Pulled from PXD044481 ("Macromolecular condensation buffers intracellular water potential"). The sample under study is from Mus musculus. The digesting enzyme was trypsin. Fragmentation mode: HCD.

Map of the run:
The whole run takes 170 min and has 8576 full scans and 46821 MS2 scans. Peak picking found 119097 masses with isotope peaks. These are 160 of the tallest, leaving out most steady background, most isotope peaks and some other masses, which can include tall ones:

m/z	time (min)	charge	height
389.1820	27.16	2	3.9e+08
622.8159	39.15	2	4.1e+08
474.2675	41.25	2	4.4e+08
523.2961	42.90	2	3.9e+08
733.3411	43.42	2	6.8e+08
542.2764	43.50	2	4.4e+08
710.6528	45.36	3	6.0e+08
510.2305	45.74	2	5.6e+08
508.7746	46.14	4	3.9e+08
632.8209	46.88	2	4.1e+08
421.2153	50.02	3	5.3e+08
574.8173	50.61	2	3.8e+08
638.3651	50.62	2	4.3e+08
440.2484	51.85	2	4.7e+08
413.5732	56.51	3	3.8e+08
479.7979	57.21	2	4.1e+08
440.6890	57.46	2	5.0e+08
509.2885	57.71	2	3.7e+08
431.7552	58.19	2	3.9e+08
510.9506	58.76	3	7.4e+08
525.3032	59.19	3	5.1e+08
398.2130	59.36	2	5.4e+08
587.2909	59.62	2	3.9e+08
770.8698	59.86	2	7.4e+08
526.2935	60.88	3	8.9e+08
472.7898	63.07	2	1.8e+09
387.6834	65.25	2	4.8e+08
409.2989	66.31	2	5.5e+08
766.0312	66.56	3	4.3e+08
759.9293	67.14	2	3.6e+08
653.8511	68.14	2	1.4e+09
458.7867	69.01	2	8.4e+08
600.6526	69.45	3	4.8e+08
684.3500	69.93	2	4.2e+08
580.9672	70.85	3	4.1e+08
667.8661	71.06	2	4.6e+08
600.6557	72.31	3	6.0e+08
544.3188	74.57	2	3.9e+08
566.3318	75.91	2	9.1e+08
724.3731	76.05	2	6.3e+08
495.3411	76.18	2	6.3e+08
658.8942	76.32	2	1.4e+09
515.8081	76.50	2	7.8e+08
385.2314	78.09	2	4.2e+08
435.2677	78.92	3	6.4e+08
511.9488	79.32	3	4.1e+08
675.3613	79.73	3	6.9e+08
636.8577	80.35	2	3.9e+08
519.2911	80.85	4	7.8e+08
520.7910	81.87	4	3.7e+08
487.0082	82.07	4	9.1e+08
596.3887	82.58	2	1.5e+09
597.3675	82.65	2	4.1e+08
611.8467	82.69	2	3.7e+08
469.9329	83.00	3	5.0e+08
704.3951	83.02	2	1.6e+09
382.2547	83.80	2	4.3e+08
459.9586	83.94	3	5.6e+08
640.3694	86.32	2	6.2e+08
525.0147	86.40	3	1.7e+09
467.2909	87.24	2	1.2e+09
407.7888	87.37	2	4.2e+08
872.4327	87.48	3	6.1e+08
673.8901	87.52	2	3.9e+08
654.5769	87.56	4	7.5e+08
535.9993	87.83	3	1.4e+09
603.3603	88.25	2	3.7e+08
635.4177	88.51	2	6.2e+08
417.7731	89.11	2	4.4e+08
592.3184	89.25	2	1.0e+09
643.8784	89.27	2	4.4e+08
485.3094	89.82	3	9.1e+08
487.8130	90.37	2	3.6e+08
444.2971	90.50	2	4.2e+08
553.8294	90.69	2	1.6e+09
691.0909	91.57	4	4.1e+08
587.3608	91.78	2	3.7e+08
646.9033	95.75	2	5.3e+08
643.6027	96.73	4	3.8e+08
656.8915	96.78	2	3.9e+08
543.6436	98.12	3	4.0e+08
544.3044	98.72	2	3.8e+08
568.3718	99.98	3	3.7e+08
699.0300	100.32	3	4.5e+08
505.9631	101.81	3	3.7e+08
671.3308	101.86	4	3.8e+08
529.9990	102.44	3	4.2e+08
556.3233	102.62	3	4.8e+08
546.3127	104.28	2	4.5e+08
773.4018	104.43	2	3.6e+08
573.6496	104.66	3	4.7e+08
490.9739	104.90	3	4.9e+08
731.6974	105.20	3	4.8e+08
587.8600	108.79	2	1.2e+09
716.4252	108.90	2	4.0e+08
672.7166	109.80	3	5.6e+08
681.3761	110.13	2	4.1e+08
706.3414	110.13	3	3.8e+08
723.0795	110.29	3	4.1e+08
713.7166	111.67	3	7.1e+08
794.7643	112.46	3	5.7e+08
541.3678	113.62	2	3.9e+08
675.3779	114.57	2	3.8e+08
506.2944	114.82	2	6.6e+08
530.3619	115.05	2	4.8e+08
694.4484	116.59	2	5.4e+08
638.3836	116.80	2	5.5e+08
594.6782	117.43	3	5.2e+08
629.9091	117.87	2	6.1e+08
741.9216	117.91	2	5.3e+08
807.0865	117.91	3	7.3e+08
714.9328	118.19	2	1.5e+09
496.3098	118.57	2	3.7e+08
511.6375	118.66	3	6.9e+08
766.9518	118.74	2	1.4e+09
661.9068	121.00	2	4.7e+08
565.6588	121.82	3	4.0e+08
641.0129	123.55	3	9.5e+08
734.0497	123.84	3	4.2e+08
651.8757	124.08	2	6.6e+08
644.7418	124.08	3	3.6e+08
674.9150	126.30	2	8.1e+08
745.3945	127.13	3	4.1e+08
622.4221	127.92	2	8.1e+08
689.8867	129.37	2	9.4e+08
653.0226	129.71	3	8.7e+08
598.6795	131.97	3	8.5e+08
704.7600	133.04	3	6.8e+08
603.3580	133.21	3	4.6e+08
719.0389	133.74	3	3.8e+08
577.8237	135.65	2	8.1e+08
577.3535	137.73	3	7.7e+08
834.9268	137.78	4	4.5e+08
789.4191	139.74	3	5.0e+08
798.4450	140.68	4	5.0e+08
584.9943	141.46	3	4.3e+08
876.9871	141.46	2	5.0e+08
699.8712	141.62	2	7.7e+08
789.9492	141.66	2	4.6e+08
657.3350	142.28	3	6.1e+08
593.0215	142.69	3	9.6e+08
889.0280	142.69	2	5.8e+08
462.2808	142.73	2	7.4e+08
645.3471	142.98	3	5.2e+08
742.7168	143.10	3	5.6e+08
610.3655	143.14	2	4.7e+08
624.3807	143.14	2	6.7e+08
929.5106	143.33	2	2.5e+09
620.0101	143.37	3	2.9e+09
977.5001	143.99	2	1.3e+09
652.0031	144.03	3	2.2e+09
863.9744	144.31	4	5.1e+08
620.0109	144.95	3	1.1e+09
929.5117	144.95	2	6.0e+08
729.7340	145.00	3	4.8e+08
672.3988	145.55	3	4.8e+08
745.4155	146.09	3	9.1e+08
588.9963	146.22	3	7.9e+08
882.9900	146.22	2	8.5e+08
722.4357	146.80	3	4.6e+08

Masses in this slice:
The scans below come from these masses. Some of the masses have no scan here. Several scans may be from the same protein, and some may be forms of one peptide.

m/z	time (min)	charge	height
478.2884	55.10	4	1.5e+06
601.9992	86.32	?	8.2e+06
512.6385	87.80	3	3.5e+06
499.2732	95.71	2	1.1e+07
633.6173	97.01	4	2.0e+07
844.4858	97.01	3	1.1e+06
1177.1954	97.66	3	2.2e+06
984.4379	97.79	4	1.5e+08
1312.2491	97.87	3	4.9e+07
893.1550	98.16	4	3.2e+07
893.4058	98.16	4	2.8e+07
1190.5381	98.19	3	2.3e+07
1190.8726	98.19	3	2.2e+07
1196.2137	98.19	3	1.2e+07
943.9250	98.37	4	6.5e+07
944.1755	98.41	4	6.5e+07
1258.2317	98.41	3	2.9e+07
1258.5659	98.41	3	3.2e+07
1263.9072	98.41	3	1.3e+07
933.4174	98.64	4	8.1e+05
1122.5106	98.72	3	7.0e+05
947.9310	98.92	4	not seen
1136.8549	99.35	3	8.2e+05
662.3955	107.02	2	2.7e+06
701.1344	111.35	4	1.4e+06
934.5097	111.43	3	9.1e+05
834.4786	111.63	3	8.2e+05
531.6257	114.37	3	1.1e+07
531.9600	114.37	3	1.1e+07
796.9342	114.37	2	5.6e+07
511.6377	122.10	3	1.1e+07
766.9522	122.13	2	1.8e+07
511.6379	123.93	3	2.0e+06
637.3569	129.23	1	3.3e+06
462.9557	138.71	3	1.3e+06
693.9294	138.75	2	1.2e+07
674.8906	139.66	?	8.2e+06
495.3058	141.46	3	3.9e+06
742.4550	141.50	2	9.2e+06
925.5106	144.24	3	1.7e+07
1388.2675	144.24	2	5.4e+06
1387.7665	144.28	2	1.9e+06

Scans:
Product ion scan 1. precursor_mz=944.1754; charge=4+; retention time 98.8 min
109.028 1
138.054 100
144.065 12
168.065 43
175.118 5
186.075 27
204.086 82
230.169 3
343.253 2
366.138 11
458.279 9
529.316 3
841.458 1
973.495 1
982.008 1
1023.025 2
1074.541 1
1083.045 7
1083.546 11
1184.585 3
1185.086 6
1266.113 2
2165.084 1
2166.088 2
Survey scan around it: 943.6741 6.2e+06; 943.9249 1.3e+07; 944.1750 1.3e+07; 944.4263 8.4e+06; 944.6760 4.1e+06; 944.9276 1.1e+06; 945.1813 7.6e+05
Assignment: (+229.16)-LDAPTNLQFVNETDR, glycosylated (about 1810 Da of glycan, composition uncertain), taking the precursor as the M+2 isotope peak (fairly confident, 90%)
From: Fibronectin (Fn1, P11276)
Fragment annotation:
138.054  HexNAc fragment oxonium
204.086  HexNAc oxonium
168.065  HexNAc-2H2O oxonium
186.075  HexNAc-H2O oxonium
144.065  HexNAc fragment oxonium
366.138  HexHexNAc oxonium
1083.546  Y1²⁺ M+1
458.279  b2
1083.045  Y1²⁺
1185.086  Y2²⁺ M+1
175.118  y1
529.316  b3
1184.585  Y2²⁺
230.169  intact tag
2166.088  Y1 M+1
343.253  b1
2165.084  Y1
841.458  b6

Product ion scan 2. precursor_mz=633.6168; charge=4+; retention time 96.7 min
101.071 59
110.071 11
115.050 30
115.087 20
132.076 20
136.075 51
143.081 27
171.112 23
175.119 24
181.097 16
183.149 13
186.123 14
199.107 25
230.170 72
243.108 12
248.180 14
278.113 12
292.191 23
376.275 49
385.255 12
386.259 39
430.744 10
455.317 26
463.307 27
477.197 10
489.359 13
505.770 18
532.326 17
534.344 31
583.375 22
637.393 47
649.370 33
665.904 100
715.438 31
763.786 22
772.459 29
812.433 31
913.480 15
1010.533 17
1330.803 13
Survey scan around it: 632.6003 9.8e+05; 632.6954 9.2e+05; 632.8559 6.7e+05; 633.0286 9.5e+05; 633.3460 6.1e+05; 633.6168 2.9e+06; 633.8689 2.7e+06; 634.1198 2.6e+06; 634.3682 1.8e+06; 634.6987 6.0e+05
Assignment: GGQPK(+229.16)QYNVGPLASK(+229.16)YPLR (confident, 99%)
From: Fibronectin (Fn1, P11276)
Fragment annotation:
665.904  y10²⁺
230.170  intact tag
101.071  Q immonium
136.075  Y immonium
637.393  y9²⁺
715.438  y11²⁺
115.050  b2
772.459  y12²⁺
175.119  y1
763.786  y16³⁺
583.375  internal QPK(+229.16)
532.326  y7²⁺
1330.803  y10
243.108  b3
385.255  y3

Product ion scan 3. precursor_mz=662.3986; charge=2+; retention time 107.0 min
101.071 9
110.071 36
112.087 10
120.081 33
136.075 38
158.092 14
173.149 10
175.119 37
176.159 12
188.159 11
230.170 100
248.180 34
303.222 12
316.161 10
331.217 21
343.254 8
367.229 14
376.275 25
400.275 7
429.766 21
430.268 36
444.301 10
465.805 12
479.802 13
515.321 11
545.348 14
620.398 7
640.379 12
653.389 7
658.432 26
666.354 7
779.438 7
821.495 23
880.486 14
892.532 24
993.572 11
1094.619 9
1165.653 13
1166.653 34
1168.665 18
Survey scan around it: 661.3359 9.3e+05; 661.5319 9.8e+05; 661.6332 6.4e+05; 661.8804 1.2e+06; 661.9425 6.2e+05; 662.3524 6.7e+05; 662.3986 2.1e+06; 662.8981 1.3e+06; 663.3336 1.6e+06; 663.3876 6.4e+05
Assignment: (+229.16)-TITLYAVTGR (fairly confident, 90%)
From: Fibronectin (Fn1, P11276)
Fragment annotation:
230.170  intact tag
136.075  Y immonium
175.119  y1
658.432  b4
892.532  b6
821.495  b5
331.217  b1
545.348  b3
880.486  y8
158.092  y1-NH3
303.222  a1
993.572  y9
316.161  y3-NH3
112.087  R-NH3 immonium
444.301  b2
779.438  y7
666.354  y6
653.389  parent-H2O²⁺

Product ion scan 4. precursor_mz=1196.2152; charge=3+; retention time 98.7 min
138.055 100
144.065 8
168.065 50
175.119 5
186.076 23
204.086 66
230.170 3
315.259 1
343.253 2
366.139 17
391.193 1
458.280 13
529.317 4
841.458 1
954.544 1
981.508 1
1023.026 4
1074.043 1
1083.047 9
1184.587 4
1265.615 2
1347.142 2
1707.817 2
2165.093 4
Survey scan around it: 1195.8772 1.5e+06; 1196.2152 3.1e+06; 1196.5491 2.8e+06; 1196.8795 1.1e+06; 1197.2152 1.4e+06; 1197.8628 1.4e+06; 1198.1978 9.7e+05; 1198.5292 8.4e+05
Assignment: (+229.16)-LDAPTNLQFVNETDR with an N-glycan of about 1623 Da, composition not settled, taking the precursor as the M+2 isotope peak (fairly confident, 90%)
From: Fibronectin (Fn1, P11276)
Fragment annotation:
138.055  HexNAc fragment oxonium
204.086  HexNAc oxonium
168.065  HexNAc-2H2O oxonium
186.076  HexNAc-H2O oxonium
366.139  HexHexNAc oxonium
458.280  b2
1083.047  Y1²⁺
144.065  HexNAc fragment oxonium
175.119  y1
529.317  b3
1184.587  Y2²⁺
2165.093  Y1
230.170  intact tag
343.253  b1
1265.615  Y3²⁺
981.508  Y0²⁺
841.458  b6
315.259  a1
391.193  y3
954.544  b7

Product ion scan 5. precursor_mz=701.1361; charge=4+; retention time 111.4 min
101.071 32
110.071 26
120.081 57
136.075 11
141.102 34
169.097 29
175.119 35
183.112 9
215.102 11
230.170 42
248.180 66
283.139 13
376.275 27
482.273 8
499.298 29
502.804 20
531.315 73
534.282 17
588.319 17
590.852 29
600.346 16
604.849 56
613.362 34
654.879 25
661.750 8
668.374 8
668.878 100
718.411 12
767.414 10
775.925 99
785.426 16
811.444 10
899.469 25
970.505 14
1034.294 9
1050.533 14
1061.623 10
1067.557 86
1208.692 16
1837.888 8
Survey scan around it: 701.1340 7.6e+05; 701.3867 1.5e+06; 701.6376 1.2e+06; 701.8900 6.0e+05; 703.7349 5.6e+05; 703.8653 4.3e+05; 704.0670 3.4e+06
Assignment: TK(+229.16)TETITGFQVDAIPANGQTPVQR (fairly confident, 90%)
From: Fibronectin (Fn1, P11276)
Fragment annotation:
668.878  b10²⁺
775.925  b12²⁺
1067.557  y10
531.315  b8²⁺
120.081  F immonium
604.849  b9²⁺
175.119  y1
101.071  Q immonium
499.298  y4
899.469  y8
502.804  b7²⁺
534.282  y10²⁺
785.426  y7
1208.692  b9
600.346  y5
970.505  y9
1050.533  y10-NH3
718.411  b11²⁺
767.414  y7-H2O
1061.623  b8
811.444  b13²⁺
482.273  y4-NH3

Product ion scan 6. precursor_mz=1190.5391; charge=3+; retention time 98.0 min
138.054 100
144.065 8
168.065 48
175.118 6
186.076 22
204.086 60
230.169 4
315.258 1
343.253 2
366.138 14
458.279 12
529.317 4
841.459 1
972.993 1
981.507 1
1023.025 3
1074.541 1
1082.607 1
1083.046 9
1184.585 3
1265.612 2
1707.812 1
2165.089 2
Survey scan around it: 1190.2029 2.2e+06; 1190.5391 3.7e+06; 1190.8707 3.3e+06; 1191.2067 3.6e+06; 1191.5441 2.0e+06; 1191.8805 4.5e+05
Assignment: (+229.16)-LDAPTNLQFVNETDR, glycosylated (about 1607 Da of glycan, composition uncertain), taking the precursor as the M+1 isotope peak (fairly confident, 90%)
From: Fibronectin (Fn1, P11276)
Fragment annotation:
138.054  HexNAc fragment oxonium
204.086  HexNAc oxonium
168.065  HexNAc-2H2O oxonium
186.076  HexNAc-H2O oxonium
366.138  HexHexNAc oxonium
458.279  b2
1083.046  Y1²⁺
144.065  HexNAc fragment oxonium
175.118  y1
529.317  b3
230.169  intact tag
1184.585  Y2²⁺
343.253  b1
2165.089  Y1
1265.612  Y3²⁺
315.258  a1
981.507  Y0²⁺
1082.607  b8
841.459  b6

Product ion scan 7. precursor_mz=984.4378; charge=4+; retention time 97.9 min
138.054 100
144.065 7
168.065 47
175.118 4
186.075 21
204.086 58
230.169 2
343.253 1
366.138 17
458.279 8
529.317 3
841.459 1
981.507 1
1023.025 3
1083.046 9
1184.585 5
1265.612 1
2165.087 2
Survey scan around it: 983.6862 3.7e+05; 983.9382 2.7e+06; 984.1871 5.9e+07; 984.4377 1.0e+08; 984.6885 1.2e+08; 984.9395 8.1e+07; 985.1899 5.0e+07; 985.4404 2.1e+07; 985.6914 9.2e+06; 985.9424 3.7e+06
Assignment: (+229.16)-LDAPTNLQFVNETDR plus an N-glycan near 1972 Da; its composition is open, taking the precursor as the M+1 isotope peak (fairly confident, 90%)
From: Fibronectin (Fn1, P11276)
Fragment annotation:
138.054  HexNAc fragment oxonium
204.086  HexNAc oxonium
168.065  HexNAc-2H2O oxonium
186.075  HexNAc-H2O oxonium
366.138  HexHexNAc oxonium
1083.046  Y1²⁺
458.279  b2
144.065  HexNAc fragment oxonium
1184.585  Y2²⁺
175.118  y1
529.317  b3
230.169  intact tag
2165.087  Y1
343.253  b1
981.507  Y0²⁺
1265.612  Y3²⁺
841.459  b6

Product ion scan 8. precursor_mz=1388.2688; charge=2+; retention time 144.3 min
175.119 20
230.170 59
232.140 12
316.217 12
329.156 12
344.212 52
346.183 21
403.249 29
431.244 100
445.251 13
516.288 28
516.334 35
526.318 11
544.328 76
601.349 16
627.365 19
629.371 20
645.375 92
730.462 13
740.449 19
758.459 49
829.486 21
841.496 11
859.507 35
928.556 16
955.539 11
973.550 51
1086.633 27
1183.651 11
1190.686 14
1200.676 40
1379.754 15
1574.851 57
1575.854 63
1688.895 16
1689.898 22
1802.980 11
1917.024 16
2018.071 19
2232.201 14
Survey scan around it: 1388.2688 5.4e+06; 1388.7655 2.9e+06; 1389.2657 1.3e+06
Assignment: (+229.16)-NSITLTNLNPGTEYVVSIIAVNGR isolated at M+1 (confident, 99%)
From: Fibronectin (Fn1, P11276)
Fragment annotation:
431.244  b2
645.375  b4
544.328  b3
1575.854  y15 M+1
230.170  intact tag
1574.851  y15
344.212  b1
973.550  b7
758.459  b5
1200.676  b9
859.507  b6
516.334  a3
403.249  a2
516.288  y5
1086.633  b8
1689.898  y16 M+1
346.183  y3
829.486  y8
629.371  y6
175.119  y1
740.449  b5-H2O
627.365  b4-H2O
928.556  y9
1688.895  y16
1190.686  y11
730.462  a5
445.251  y4
316.217  a1
329.156  y3-NH3
232.140  y2
526.318  b3-H2O
1183.651  b9-NH3
955.539  b7-H2O
841.496  b6-H2O

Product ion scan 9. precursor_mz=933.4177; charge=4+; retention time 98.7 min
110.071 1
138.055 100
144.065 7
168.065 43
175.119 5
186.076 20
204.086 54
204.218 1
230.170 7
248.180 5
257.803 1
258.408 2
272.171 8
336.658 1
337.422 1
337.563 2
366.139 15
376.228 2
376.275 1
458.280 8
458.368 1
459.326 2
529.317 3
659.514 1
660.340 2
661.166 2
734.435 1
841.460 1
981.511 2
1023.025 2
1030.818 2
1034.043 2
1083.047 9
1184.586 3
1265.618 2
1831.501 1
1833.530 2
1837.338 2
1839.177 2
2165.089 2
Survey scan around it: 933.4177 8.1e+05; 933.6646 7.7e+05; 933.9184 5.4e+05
Assignment: (+229.16)-LDAPTNLQFVNETDR carrying about 1769 Da of N-glycan of unsettled composition (fairly confident, 90%)
From: Fibronectin (Fn1, P11276)
Fragment annotation:
138.055  HexNAc fragment oxonium
204.086  HexNAc oxonium
168.065  HexNAc-2H2O oxonium
186.076  HexNAc-H2O oxonium
366.139  HexHexNAc oxonium
1083.047  Y1²⁺
458.280  b2
144.065  HexNAc fragment oxonium
230.170  intact tag
175.119  y1
529.317  b3
1184.586  Y2²⁺
2165.089  Y1
1265.618  Y3²⁺
981.511  Y0²⁺
841.460  b6

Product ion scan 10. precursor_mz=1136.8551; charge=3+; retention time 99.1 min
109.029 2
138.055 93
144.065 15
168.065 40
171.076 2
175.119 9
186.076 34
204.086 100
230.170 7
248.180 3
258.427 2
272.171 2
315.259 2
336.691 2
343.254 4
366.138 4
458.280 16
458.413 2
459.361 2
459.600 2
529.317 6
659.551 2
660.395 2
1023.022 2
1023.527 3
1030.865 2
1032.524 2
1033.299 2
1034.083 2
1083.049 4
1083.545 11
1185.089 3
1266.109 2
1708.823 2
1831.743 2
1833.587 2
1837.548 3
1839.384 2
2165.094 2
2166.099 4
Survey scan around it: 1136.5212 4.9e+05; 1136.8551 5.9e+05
Assignment: none found

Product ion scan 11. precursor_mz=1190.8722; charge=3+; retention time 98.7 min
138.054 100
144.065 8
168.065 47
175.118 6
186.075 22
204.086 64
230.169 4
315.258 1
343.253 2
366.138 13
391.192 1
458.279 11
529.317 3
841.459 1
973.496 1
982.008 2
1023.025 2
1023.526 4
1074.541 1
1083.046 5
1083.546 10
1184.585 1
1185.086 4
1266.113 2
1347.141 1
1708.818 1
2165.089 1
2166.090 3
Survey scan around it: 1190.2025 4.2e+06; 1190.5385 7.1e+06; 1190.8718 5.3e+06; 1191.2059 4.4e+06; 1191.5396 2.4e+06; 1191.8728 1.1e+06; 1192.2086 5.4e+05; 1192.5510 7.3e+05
Assignment: (+229.16)-LDAPTNLQFVNETDR, glycosylated (about 1607 Da of glycan, composition uncertain), taking the precursor as the M+2 isotope peak (fairly confident, 90%)
From: Fibronectin (Fn1, P11276)
Fragment annotation:
138.054  HexNAc fragment oxonium
204.086  HexNAc oxonium
168.065  HexNAc-2H2O oxonium
186.075  HexNAc-H2O oxonium
366.138  HexHexNAc oxonium
458.279  b2
1083.546  Y1²⁺ M+1
144.065  HexNAc fragment oxonium
175.118  y1
1083.046  Y1²⁺
230.169  intact tag
1185.086  Y2²⁺ M+1
529.317  b3
2166.090  Y1 M+1
343.253  b1
2165.089  Y1
1184.585  Y2²⁺
315.258  a1
841.459  b6
391.192  y3

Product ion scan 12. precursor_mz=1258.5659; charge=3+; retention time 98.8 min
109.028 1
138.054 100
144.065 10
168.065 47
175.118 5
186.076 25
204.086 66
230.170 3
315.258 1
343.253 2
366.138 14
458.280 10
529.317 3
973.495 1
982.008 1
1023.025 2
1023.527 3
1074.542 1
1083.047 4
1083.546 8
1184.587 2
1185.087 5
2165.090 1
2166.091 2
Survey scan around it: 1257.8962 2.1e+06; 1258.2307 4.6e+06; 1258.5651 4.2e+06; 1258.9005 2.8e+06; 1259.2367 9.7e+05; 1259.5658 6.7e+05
Assignment: (+229.16)-LDAPTNLQFVNETDR with an N-glycan of about 1810 Da, composition not settled, taking the precursor as the M+2 isotope peak (fairly confident, 90%)
From: Fibronectin (Fn1, P11276)
Fragment annotation:
138.054  HexNAc fragment oxonium
204.086  HexNAc oxonium
168.065  HexNAc-2H2O oxonium
186.076  HexNAc-H2O oxonium
366.138  HexHexNAc oxonium
458.280  b2
144.065  HexNAc fragment oxonium
1083.546  Y1²⁺ M+1
1185.087  Y2²⁺ M+1
175.118  y1
1083.047  Y1²⁺
529.317  b3
230.170  intact tag
2166.091  Y1 M+1
1184.587  Y2²⁺
343.253  b1
315.258  a1
2165.090  Y1

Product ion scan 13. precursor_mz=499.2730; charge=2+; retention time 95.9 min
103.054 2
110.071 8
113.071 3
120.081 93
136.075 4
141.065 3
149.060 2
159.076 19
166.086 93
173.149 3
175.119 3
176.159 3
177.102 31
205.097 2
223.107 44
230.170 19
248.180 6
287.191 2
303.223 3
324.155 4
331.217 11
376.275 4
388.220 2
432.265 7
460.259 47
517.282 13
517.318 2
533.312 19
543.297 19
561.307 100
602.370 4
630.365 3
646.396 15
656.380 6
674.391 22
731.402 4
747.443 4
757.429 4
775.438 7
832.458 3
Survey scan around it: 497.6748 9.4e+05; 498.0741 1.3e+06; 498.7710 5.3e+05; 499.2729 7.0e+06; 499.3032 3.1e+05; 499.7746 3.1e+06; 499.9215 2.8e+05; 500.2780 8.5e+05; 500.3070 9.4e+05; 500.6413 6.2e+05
Assignment: (+229.16)-TETITGF (confident, 99%)
From: Fibronectin (Fn1, P11276)
Fragment annotation:
561.307  b3
166.086  y1
120.081  F immonium
460.259  b2
223.107  y2
674.391  b4
159.076  internal TG
230.170  intact tag
533.312  a3
543.297  b3-H2O
646.396  a4
331.217  b1
775.438  b5
432.265  a2
656.380  b4-H2O
757.429  b5-H2O
747.443  a5
324.155  y3
303.223  a1
832.458  b6
141.065  internal TG-H2O
205.097  y2-H2O

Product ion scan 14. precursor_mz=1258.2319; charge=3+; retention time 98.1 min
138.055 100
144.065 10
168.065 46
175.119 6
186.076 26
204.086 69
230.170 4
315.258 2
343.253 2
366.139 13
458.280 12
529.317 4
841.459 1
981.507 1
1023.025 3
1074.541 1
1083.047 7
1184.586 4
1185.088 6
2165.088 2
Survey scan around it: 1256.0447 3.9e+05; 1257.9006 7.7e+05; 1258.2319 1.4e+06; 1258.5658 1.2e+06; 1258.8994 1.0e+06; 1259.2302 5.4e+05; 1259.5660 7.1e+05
Assignment: (+229.16)-LDAPTNLQFVNETDR with an N-glycan of about 1810 Da, composition not settled, taking the precursor as the M+1 isotope peak (fairly confident, 90%)
From: Fibronectin (Fn1, P11276)
Fragment annotation:
138.055  HexNAc fragment oxonium
204.086  HexNAc oxonium
168.065  HexNAc-2H2O oxonium
186.076  HexNAc-H2O oxonium
366.139  HexHexNAc oxonium
458.280  b2
144.065  HexNAc fragment oxonium
1083.047  Y1²⁺
1185.088  Y2²⁺ M+1
175.119  y1
529.317  b3
230.170  intact tag
1184.586  Y2²⁺
343.253  b1
2165.088  Y1
315.258  a1
841.459  b6
981.507  Y0²⁺

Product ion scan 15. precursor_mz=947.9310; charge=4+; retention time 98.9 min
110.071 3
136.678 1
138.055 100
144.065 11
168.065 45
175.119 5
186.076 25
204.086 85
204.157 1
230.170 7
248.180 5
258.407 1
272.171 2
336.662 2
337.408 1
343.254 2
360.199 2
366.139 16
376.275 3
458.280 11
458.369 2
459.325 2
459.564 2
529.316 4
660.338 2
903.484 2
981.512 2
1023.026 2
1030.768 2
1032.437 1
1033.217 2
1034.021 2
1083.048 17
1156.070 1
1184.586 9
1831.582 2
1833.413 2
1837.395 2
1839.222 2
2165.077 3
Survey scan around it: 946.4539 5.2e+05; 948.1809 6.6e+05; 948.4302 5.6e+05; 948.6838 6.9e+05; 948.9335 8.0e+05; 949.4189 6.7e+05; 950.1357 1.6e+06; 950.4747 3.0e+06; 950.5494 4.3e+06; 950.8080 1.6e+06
Assignment: (+229.16)-LDAPTNLQFVNETDR plus an N-glycan near 1826 Da; its composition is open, taking the precursor as the M+1 isotope peak (fairly confident, 90%)
From: Fibronectin (Fn1, P11276)
Fragment annotation:
138.055  HexNAc fragment oxonium
204.086  HexNAc oxonium
168.065  HexNAc-2H2O oxonium
186.076  HexNAc-H2O oxonium
1083.048  Y1²⁺
366.139  HexHexNAc oxonium
144.065  HexNAc fragment oxonium
458.280  b2
1184.586  Y2²⁺
230.170  intact tag
175.119  y1
529.316  b3
2165.077  Y1
981.512  Y0²⁺
343.254  b1

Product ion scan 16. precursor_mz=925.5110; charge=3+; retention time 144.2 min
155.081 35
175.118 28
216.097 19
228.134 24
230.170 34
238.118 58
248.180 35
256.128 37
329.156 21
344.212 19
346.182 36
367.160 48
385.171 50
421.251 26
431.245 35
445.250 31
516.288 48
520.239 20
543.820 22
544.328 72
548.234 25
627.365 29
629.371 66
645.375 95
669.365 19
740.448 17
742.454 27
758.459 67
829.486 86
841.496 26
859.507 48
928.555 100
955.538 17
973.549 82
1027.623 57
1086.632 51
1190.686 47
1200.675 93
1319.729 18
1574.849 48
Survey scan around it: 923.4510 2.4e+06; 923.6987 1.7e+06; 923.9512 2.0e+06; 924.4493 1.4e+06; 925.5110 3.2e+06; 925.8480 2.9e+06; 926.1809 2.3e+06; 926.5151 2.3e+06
Assignment: (+229.16)-NSITLTNLNPGTEYVVSIIAVNGR (confident, 99%)
From: Fibronectin (Fn1, P11276)
Fragment annotation:
928.555  y9
645.375  b4
1200.675  b9
829.486  y8
973.549  b7
544.328  b3
758.459  b5
629.371  y6
238.118  internal PGT-H2O
1027.623  y10
1086.632  b8
385.171  internal PGTE
516.288  y5
1574.849  y15
859.507  b6
1190.686  y11
256.128  internal PGT
346.182  y3
155.081  internal PG
431.245  b2
230.170  intact tag
445.250  y4
627.365  b4-H2O
175.118  y1
742.454  y7
841.496  b6-H2O
548.234  internal PGTEY
228.134  internal NL
329.156  y3-NH3
216.097  internal TN
344.212  b1
1319.729  y12
740.448  b5-H2O
955.538  b7-H2O

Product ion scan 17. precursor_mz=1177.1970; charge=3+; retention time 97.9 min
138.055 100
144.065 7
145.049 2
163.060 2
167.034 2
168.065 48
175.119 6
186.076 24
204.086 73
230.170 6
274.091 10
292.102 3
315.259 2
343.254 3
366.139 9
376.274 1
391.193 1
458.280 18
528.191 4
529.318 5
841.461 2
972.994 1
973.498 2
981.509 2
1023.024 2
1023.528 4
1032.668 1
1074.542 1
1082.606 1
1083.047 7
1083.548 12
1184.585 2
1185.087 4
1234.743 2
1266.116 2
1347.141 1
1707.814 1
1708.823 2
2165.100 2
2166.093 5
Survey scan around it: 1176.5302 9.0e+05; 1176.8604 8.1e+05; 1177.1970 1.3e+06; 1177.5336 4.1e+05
Assignment: (+229.16)-LDAPTNLQFVNETDR carrying about 1566 Da of N-glycan of unsettled composition, taking the precursor as the M+2 isotope peak (fairly confident, 90%)
From: Fibronectin (Fn1, P11276)
Fragment annotation:
138.055  HexNAc fragment oxonium
204.086  HexNAc oxonium
168.065  HexNAc-2H2O oxonium
186.076  HexNAc-H2O oxonium
458.280  b2
1083.548  Y1²⁺ M+1
366.139  HexHexNAc oxonium
144.065  HexNAc fragment oxonium
1083.047  Y1²⁺
175.119  y1
230.170  intact tag
529.318  b3
2166.093  Y1 M+1
528.191  Hex2HexNAc oxonium
1185.087  Y2²⁺ M+1
343.254  b1
2165.100  Y1
1184.585  Y2²⁺
315.259  a1
841.461  b6
981.509  Y0²⁺
391.193  y3
1082.606  b8

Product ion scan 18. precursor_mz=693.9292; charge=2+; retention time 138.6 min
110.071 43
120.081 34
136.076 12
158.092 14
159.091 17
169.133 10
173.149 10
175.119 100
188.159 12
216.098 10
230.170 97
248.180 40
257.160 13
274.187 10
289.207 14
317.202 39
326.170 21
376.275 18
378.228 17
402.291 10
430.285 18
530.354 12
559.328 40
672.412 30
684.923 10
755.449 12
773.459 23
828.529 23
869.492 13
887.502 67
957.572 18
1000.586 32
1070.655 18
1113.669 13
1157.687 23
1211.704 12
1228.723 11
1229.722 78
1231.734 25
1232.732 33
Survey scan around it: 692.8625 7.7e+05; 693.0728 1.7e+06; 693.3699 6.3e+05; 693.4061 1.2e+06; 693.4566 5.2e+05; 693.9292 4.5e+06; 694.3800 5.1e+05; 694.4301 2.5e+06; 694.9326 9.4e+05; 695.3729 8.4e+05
Assignment: (+229.16)-SIELTNLLVR (confident, 99%)
From: Fibronectin (Fn1, P11276)
Fragment annotation:
175.119  y1
230.170  intact tag
887.502  b6
559.328  b3
317.202  b1
1000.586  b7
672.412  b4
773.459  b5
828.529  y7
1070.655  y9
430.285  b2
957.572  y8
158.092  y1-NH3
289.207  a1
869.492  b6-H2O
1113.669  b8
257.160  y2-NH3
755.449  b5-H2O
402.291  a2
274.187  y2
216.098  internal TN
684.923  parent-H2O²⁺

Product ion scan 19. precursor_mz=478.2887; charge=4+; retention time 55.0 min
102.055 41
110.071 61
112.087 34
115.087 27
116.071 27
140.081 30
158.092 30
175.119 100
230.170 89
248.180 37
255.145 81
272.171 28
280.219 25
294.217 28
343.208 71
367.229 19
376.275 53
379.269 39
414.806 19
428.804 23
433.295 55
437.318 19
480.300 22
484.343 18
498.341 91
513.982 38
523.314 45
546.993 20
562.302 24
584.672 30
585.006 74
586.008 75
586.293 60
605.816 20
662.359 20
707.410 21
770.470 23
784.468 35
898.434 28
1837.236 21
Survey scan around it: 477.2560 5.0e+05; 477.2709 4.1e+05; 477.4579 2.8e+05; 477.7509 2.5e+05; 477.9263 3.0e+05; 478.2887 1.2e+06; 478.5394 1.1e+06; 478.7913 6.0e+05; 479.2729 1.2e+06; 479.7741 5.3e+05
Assignment: (+229.16)-K(+229.16)LGVRPSQGGEAPR (confident, 99%)
From: Fibronectin (Fn1, P11276)
Fragment annotation:
175.119  y1
498.341  b5-NH3²⁺
230.170  intact tag
255.145  y2-NH3
343.208  y3
586.293  y6
523.314  b11³⁺
102.055  E immonium
379.269  b3²⁺
784.468  b11²⁺
112.087  R-NH3 immonium
158.092  y1-NH3
294.217  b1²⁺
272.171  y2
898.434  y9
428.804  b4²⁺
480.300  b10³⁺
546.993  b12³⁺
662.359  y13²⁺
605.816  y12²⁺

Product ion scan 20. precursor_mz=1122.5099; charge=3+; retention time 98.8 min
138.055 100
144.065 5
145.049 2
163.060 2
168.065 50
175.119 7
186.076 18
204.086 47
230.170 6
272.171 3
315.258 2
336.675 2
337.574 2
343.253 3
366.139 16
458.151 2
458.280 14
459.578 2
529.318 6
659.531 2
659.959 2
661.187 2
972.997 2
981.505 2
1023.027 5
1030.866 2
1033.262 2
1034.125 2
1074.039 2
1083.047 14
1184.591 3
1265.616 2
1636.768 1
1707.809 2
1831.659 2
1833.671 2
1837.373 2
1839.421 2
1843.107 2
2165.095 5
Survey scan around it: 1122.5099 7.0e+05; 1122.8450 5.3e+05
Assignment: (+229.16)-LDAPTNLQFVNETDR, glycosylated (about 1404 Da of glycan, composition uncertain) (fairly confident, 90%)
From: Fibronectin (Fn1, P11276)
Fragment annotation:
138.055  HexNAc fragment oxonium
168.065  HexNAc-2H2O oxonium
204.086  HexNAc oxonium
186.076  HexNAc-H2O oxonium
366.139  HexHexNAc oxonium
458.280  b2
1083.047  Y1²⁺
175.119  y1
230.170  intact tag
529.318  b3
144.065  HexNAc fragment oxonium
2165.095  Y1
1184.591  Y2²⁺
343.253  b1
1265.616  Y3²⁺
315.258  a1
981.505  Y0²⁺

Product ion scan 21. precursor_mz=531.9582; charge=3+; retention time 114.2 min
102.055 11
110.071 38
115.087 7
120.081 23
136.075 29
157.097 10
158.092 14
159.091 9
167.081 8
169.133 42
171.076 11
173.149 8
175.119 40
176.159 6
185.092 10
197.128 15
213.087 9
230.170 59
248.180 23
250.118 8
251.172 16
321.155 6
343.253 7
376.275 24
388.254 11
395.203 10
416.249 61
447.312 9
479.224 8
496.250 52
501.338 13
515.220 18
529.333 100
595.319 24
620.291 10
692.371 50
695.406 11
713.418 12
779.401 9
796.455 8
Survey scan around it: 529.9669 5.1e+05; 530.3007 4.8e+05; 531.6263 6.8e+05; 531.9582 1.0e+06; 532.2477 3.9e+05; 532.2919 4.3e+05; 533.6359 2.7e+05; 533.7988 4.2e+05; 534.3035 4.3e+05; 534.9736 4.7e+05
Assignment: (+229.16)-WLPSTSPVTGYR isolated at M+1 (confident, 99%)
From: Fibronectin (Fn1, P11276)
Fragment annotation:
529.333  b2
416.249  b1
230.170  intact tag
496.250  y4
692.371  y6
169.133  internal PV-CO
175.119  y1
136.075  Y immonium
595.319  y5
197.128  internal PV
158.092  y1-NH3
501.338  a2
713.418  b4
388.254  a1
695.406  b4-H2O
185.092  internal PS
157.097  internal PS-CO
395.203  y3
159.091  W immonium
779.401  y7
479.224  y4-NH3
796.455  b5-H2O
167.081  internal PS-H2O
321.155  y2-NH3

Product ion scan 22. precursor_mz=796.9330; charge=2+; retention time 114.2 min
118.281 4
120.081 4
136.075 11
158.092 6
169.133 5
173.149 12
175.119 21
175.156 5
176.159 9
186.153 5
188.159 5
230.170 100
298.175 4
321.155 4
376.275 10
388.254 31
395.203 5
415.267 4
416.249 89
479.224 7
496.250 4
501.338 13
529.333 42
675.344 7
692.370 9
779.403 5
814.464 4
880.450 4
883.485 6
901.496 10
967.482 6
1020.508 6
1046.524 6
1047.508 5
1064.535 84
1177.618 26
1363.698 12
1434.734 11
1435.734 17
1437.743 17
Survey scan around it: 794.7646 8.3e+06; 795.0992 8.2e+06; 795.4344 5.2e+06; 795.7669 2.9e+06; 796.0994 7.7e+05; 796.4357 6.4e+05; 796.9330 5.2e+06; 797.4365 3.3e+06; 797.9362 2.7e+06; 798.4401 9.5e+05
Assignment: (+229.16)-WLPSTSPVTGYR (confident, 99%)
From: Fibronectin (Fn1, P11276)
Fragment annotation:
230.170  intact tag
416.249  b1
1064.535  y10
529.333  b2
388.254  a1
1177.618  y11
175.119  y1
501.338  a2
136.075  Y immonium
901.496  b6
692.370  y6
479.224  y4-NH3
675.344  y6-NH3
158.092  y1-NH3
883.485  b6-H2O
1046.524  y10-H2O
967.482  y9
779.403  y7
1047.508  y10-NH3
395.203  y3
321.155  y2-NH3
880.450  y8
814.464  b5
496.250  y4
298.175  internal LPS

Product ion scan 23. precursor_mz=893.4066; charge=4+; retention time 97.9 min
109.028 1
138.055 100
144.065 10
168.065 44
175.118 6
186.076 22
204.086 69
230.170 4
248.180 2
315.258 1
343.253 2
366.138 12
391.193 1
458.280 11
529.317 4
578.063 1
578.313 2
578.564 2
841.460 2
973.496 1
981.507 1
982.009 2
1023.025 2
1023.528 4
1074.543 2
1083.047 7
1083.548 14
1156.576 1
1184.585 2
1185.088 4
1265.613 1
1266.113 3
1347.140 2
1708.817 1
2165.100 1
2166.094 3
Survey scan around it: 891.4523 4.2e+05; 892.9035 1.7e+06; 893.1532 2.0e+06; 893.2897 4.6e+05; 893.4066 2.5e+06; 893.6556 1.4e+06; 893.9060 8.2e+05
Assignment: (+229.16)-LDAPTNLQFVNETDR, glycosylated (about 1607 Da of glycan, composition uncertain), taking the precursor as the M+2 isotope peak (fairly confident, 90%)
From: Fibronectin (Fn1, P11276)
Fragment annotation:
138.055  HexNAc fragment oxonium
204.086  HexNAc oxonium
168.065  HexNAc-2H2O oxonium
186.076  HexNAc-H2O oxonium
1083.548  Y1²⁺ M+1
366.138  HexHexNAc oxonium
458.280  b2
144.065  HexNAc fragment oxonium
1083.047  Y1²⁺
175.118  y1
529.317  b3
1185.088  Y2²⁺ M+1
230.170  intact tag
1266.113  Y3²⁺ M+1
2166.094  Y1 M+1
343.253  b1
982.009  Y0²⁺ M+1
1184.585  Y2²⁺
841.460  b6
981.507  Y0²⁺
315.258  a1
1265.613  Y3²⁺
2165.100  Y1
391.193  y3

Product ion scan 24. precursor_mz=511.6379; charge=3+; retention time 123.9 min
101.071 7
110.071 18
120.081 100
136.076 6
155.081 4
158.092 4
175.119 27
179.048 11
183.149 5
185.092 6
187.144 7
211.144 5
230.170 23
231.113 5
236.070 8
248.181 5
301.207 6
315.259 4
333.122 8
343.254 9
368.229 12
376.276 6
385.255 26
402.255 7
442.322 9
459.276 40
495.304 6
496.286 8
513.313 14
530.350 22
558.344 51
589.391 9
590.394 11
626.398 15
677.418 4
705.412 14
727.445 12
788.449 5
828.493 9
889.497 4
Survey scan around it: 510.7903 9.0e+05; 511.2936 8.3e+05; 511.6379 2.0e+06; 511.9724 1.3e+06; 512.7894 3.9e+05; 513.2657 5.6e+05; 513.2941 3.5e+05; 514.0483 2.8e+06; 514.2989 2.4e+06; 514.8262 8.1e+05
Assignment: (+229.16)-ATGVFTTLQPLR (confident, 99%)
From: Fibronectin (Fn1, P11276)
Fragment annotation:
120.081  F immonium
558.344  b4
459.276  b3
175.119  y1
385.255  y3
230.170  intact tag
530.350  a4
626.398  y5
705.412  b5
513.313  y4
368.229  y3-NH3
727.445  y6
828.493  y7
496.286  y4-NH3
402.255  b2
101.071  Q immonium
495.304  y4-H2O
301.207  b1
788.449  b6-H2O
183.149  internal PL-CO
211.144  internal PL
889.497  b7-H2O
158.092  y1-NH3
677.418  a5

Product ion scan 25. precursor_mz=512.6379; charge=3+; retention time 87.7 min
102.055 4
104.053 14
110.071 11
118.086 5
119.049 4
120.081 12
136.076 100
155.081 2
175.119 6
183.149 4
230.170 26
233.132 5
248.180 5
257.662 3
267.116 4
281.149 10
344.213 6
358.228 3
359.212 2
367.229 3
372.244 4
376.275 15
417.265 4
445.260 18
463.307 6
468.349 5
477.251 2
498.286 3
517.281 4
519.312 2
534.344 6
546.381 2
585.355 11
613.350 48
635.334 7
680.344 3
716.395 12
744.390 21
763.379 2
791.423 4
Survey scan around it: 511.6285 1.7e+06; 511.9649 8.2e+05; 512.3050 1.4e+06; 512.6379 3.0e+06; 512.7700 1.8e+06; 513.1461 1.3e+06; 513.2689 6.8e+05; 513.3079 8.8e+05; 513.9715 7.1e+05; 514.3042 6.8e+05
Assignment: (+229.16)-QYNVGPLASK(+229.16) isolated at M+1 (confident, 99%)
From: Fibronectin (Fn1, P11276)
Fragment annotation:
136.076  Y immonium
230.170  intact tag
376.275  y1
716.395  b4-H2O
635.334  b3
534.344  y3
463.307  y2
791.423  b5
358.228  b1

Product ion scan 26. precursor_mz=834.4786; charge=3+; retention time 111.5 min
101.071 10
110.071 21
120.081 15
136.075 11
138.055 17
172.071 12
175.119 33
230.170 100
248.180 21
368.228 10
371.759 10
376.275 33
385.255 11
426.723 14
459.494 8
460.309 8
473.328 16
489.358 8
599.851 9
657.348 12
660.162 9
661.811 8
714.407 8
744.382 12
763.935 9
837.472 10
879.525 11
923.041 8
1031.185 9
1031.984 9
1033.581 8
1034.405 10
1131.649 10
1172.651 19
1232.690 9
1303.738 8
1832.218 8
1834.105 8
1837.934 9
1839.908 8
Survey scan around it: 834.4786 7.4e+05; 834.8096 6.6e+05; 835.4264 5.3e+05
Assignment: (+229.16)-GNQQSPK(+229.16)ATGVFTTLQPLR (confident, 99%)
From: Fibronectin (Fn1, P11276)
Fragment annotation:
230.170  intact tag
175.119  y1
120.081  F immonium
657.348  b4
744.382  b5
385.255  y3
879.525  y14²⁺
101.071  Q immonium
368.228  y3-NH3
837.472  b12²⁺
1131.649  y10
1232.690  y11
599.851  b7²⁺
763.935  b11²⁺
1303.738  y12
714.407  b10²⁺
923.041  y15²⁺

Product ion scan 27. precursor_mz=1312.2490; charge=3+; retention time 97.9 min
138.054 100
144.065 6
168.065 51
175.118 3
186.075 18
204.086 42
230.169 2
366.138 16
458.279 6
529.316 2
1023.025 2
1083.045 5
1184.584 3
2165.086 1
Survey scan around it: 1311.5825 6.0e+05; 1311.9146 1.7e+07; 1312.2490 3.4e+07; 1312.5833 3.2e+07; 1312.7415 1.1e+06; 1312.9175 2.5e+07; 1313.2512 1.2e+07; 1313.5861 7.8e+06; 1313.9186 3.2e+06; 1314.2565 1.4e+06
Assignment: (+229.16)-LDAPTNLQFVNETDR carrying about 1972 Da of N-glycan of unsettled composition, taking the precursor as the M+1 isotope peak (fairly confident, 90%)
From: Fibronectin (Fn1, P11276)
Fragment annotation:
138.054  HexNAc fragment oxonium
168.065  HexNAc-2H2O oxonium
204.086  HexNAc oxonium
186.075  HexNAc-H2O oxonium
366.138  HexHexNAc oxonium
458.279  b2
144.065  HexNAc fragment oxonium
1083.045  Y1²⁺
175.118  y1
1184.584  Y2²⁺
529.316  b3
230.169  intact tag
2165.086  Y1

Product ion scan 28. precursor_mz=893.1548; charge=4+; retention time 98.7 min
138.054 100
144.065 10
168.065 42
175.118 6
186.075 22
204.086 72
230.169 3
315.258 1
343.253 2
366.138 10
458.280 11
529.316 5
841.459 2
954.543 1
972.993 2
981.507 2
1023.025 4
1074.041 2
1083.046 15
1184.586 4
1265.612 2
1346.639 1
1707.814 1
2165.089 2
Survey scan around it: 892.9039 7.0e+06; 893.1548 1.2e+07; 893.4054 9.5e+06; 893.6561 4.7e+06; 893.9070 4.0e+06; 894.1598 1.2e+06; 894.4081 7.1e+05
Assignment: (+229.16)-LDAPTNLQFVNETDR plus an N-glycan near 1607 Da; its composition is open, taking the precursor as the M+1 isotope peak (fairly confident, 90%)
From: Fibronectin (Fn1, P11276)
Fragment annotation:
138.054  HexNAc fragment oxonium
204.086  HexNAc oxonium
168.065  HexNAc-2H2O oxonium
186.075  HexNAc-H2O oxonium
1083.046  Y1²⁺
458.280  b2
366.138  HexHexNAc oxonium
144.065  HexNAc fragment oxonium
175.118  y1
529.316  b3
1184.586  Y2²⁺
230.169  intact tag
1265.612  Y3²⁺
2165.089  Y1
343.253  b1
981.507  Y0²⁺
841.459  b6
1346.639  Y4²⁺
315.258  a1
954.543  b7

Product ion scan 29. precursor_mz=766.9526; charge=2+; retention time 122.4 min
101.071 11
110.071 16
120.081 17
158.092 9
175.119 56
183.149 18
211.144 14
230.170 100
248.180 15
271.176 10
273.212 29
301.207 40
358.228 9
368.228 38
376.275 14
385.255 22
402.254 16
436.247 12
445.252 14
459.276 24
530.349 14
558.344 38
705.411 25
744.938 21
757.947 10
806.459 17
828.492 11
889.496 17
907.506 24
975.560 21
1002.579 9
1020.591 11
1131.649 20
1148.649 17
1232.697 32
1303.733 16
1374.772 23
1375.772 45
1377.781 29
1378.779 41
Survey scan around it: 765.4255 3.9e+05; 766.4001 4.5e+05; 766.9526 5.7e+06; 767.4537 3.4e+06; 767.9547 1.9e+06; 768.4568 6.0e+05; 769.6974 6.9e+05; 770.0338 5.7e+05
The same neutral mass as scan 24, in a different charge state, but 2 min earlier. The peaks in common include that scan's b1, b2, b3, b4, b5, y1, y3 and y7.
Assignment: (+229.16)-ATGVFTTLQPLR (confident, 99%)
From: Fibronectin (Fn1, P11276)
Fragment annotation:
230.170  intact tag
175.119  y1
301.207  b1
558.344  b4
368.228  y3-NH3
1232.697  y11
273.212  a1
705.411  b5
907.506  b7
459.276  b3
385.255  y3
975.560  y8
1131.649  y10
183.149  internal PL-CO
889.496  b7-H2O
1148.649  b9
120.081  F immonium
806.459  b6
402.254  b2
530.349  a4
211.144  internal PL
101.071  Q immonium
1020.591  b8
828.492  y7
271.176  y2-NH3
757.947  parent-H2O²⁺
1002.579  b8-H2O
158.092  y1-NH3

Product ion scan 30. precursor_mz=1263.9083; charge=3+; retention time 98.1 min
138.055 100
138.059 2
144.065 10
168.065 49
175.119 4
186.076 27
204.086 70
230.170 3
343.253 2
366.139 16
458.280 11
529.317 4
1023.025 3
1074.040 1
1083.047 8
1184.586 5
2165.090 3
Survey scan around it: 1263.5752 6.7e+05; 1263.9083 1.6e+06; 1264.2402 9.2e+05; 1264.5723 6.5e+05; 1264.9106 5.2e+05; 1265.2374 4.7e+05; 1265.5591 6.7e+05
Assignment: (+229.16)-LDAPTNLQFVNETDR, glycosylated (about 1826 Da of glycan, composition uncertain), taking the precursor as the M+2 isotope peak (fairly confident, 90%)
From: Fibronectin (Fn1, P11276)
Fragment annotation:
138.055  HexNAc fragment oxonium
204.086  HexNAc oxonium
168.065  HexNAc-2H2O oxonium
186.076  HexNAc-H2O oxonium
366.139  HexHexNAc oxonium
458.280  b2
144.065  HexNAc fragment oxonium
1083.047  Y1²⁺
1184.586  Y2²⁺
175.119  y1
529.317  b3
2165.090  Y1
230.170  intact tag
343.253  b1

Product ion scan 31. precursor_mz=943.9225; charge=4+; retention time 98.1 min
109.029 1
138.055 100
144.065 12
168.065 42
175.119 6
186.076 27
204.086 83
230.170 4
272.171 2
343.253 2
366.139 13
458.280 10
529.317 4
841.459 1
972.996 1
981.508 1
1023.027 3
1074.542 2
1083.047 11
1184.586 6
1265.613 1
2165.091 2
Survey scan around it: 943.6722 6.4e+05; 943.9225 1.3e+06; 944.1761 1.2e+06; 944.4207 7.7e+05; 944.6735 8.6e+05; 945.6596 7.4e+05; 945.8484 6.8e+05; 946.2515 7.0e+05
Assignment: (+229.16)-LDAPTNLQFVNETDR with an N-glycan of about 1810 Da, composition not settled, taking the precursor as the M+1 isotope peak (fairly confident, 90%)
From: Fibronectin (Fn1, P11276)
Fragment annotation:
138.055  HexNAc fragment oxonium
204.086  HexNAc oxonium
168.065  HexNAc-2H2O oxonium
186.076  HexNAc-H2O oxonium
366.139  HexHexNAc oxonium
144.065  HexNAc fragment oxonium
1083.047  Y1²⁺
458.280  b2
175.119  y1
1184.586  Y2²⁺
529.317  b3
230.170  intact tag
2165.091  Y1
343.253  b1
981.508  Y0²⁺
1265.613  Y3²⁺
841.459  b6

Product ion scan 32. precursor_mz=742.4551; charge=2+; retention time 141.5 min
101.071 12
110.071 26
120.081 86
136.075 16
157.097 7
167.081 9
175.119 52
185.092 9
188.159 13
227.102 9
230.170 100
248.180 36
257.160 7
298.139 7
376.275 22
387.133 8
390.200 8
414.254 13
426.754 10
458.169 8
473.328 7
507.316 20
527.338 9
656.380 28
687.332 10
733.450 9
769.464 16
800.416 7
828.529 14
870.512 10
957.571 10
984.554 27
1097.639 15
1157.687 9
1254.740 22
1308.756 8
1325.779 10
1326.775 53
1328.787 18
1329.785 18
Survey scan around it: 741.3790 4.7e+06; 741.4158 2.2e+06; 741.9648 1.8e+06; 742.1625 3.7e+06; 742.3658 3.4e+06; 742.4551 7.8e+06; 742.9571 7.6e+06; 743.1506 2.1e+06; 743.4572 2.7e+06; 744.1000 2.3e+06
Against scan 18, the neutral mass is about 97.05 Da heavier. Shared peaks include that scan's y1, y7 and y8. Moved by the same mass: scan 18's b1 to 414.254 (b2 here), b2 to 527.338 (b3 here), b3 to 656.380 (b4 here), b4 to 769.464 (b5 here), b5 to 870.512 (b6 here).
Assignment: (+229.16)-PSIELTNLLVR (confident, 99%)
From: Fibronectin (Fn1, P11276)
Fragment annotation:
230.170  intact tag
175.119  y1
656.380  b4
984.554  b7
769.464  b5
1097.639  b8
828.529  y7
414.254  b2
957.571  y8
870.512  b6
527.338  b3
733.450  parent-H2O²⁺
1157.687  y10
257.160  y2-NH3

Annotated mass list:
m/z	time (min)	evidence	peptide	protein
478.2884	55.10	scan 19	(+229.16)-K(+229.16)LGVRPSQGGEAPR	Fn1
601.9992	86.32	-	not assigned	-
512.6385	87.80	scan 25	(+229.16)-QYNVGPLASK(+229.16) isolated at M+1	Fn1
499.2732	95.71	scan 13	(+229.16)-TETITGF	Fn1
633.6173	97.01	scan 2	GGQPK(+229.16)QYNVGPLASK(+229.16)YPLR	Fn1
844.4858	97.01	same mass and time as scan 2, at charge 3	GGQPK(+229.16)QYNVGPLASK(+229.16)YPLR	Fn1
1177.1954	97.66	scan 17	(+229.16)-LDAPTNLQFVNETDR with an N-glycan of about 1566 Da, composition not settled, taking the precursor as the M+2 isotope peak	Fn1
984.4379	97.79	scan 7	(+229.16)-LDAPTNLQFVNETDR with an N-glycan of about 1972 Da, composition not settled, taking the precursor as the M+1 isotope peak	Fn1
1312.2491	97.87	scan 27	(+229.16)-LDAPTNLQFVNETDR with an N-glycan of about 1972 Da, composition not settled, taking the precursor as the M+1 isotope peak	Fn1
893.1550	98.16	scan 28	(+229.16)-LDAPTNLQFVNETDR carrying about 1607 Da of N-glycan of unsettled composition, taking the precursor as the M+1 isotope peak	Fn1
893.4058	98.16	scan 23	(+229.16)-LDAPTNLQFVNETDR plus an N-glycan near 1607 Da; its composition is open, taking the precursor as the M+2 isotope peak	Fn1
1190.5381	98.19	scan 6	(+229.16)-LDAPTNLQFVNETDR plus an N-glycan near 1607 Da; its composition is open, taking the precursor as the M+1 isotope peak	Fn1
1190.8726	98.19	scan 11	(+229.16)-LDAPTNLQFVNETDR, glycosylated (about 1607 Da of glycan, composition uncertain), taking the precursor as the M+2 isotope peak	Fn1
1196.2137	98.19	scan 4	(+229.16)-LDAPTNLQFVNETDR, glycosylated (about 1623 Da of glycan, composition uncertain), taking the precursor as the M+2 isotope peak	Fn1
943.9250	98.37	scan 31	(+229.16)-LDAPTNLQFVNETDR, glycosylated (about 1810 Da of glycan, composition uncertain), taking the precursor as the M+1 isotope peak	Fn1
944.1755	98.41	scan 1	(+229.16)-LDAPTNLQFVNETDR, glycosylated (about 1810 Da of glycan, composition uncertain), taking the precursor as the M+2 isotope peak	Fn1
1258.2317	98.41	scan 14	(+229.16)-LDAPTNLQFVNETDR, glycosylated (about 1810 Da of glycan, composition uncertain), taking the precursor as the M+1 isotope peak	Fn1
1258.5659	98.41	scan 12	(+229.16)-LDAPTNLQFVNETDR plus an N-glycan near 1810 Da; its composition is open, taking the precursor as the M+2 isotope peak	Fn1
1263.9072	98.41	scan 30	(+229.16)-LDAPTNLQFVNETDR with an N-glycan of about 1826 Da, composition not settled, taking the precursor as the M+2 isotope peak	Fn1
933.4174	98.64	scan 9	(+229.16)-LDAPTNLQFVNETDR carrying about 1769 Da of N-glycan of unsettled composition	Fn1
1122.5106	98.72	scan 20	(+229.16)-LDAPTNLQFVNETDR carrying about 1404 Da of N-glycan of unsettled composition	Fn1
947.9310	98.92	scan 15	(+229.16)-LDAPTNLQFVNETDR with an N-glycan of about 1826 Da, composition not settled, taking the precursor as the M+1 isotope peak	Fn1
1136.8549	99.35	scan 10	not assigned	-
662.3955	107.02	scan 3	(+229.16)-TITLYAVTGR	Fn1
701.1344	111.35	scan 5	TK(+229.16)TETITGFQVDAIPANGQTPVQR	Fn1
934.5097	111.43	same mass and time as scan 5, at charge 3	TK(+229.16)TETITGFQVDAIPANGQTPVQR	Fn1
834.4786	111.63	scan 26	(+229.16)-GNQQSPK(+229.16)ATGVFTTLQPLR	Fn1
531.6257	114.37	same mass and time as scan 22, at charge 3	(+229.16)-WLPSTSPVTGYR	Fn1
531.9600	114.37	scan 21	(+229.16)-WLPSTSPVTGYR isolated at M+1	Fn1
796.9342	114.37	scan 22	(+229.16)-WLPSTSPVTGYR	Fn1
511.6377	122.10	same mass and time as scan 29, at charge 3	(+229.16)-ATGVFTTLQPLR	Fn1
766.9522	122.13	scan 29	(+229.16)-ATGVFTTLQPLR	Fn1
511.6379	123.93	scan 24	(+229.16)-ATGVFTTLQPLR	Fn1
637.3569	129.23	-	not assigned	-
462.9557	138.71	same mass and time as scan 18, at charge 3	(+229.16)-SIELTNLLVR	Fn1
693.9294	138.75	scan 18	(+229.16)-SIELTNLLVR	Fn1
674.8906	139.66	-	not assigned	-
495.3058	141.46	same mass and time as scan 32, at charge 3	(+229.16)-PSIELTNLLVR	Fn1
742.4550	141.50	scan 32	(+229.16)-PSIELTNLLVR	Fn1
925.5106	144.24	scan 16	(+229.16)-NSITLTNLNPGTEYVVSIIAVNGR	Fn1
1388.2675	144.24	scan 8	(+229.16)-NSITLTNLNPGTEYVVSIIAVNGR isolated at M+1	Fn1
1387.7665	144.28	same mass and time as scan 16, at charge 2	(+229.16)-NSITLTNLNPGTEYVVSIIAVNGR	Fn1

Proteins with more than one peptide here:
- Scans 1, 2, 3, 4, 5, 6, 7, 8, 9, 11, 12, 13, 14, 15, 16, 17, 18, 19, 20, 21, 22, 23, 24, 25, 26, 27, 28, 29, 30, 31 and 32: 13 peptides of Fibronectin (Fn1, P11276). These scans cover residues 996-1010, 1035-1053, 1070-1088, 1115-1128, 1381-1391, 1501-1524, 1605-1614, 1652-1663 and 1926-1949 of its 2477 residues.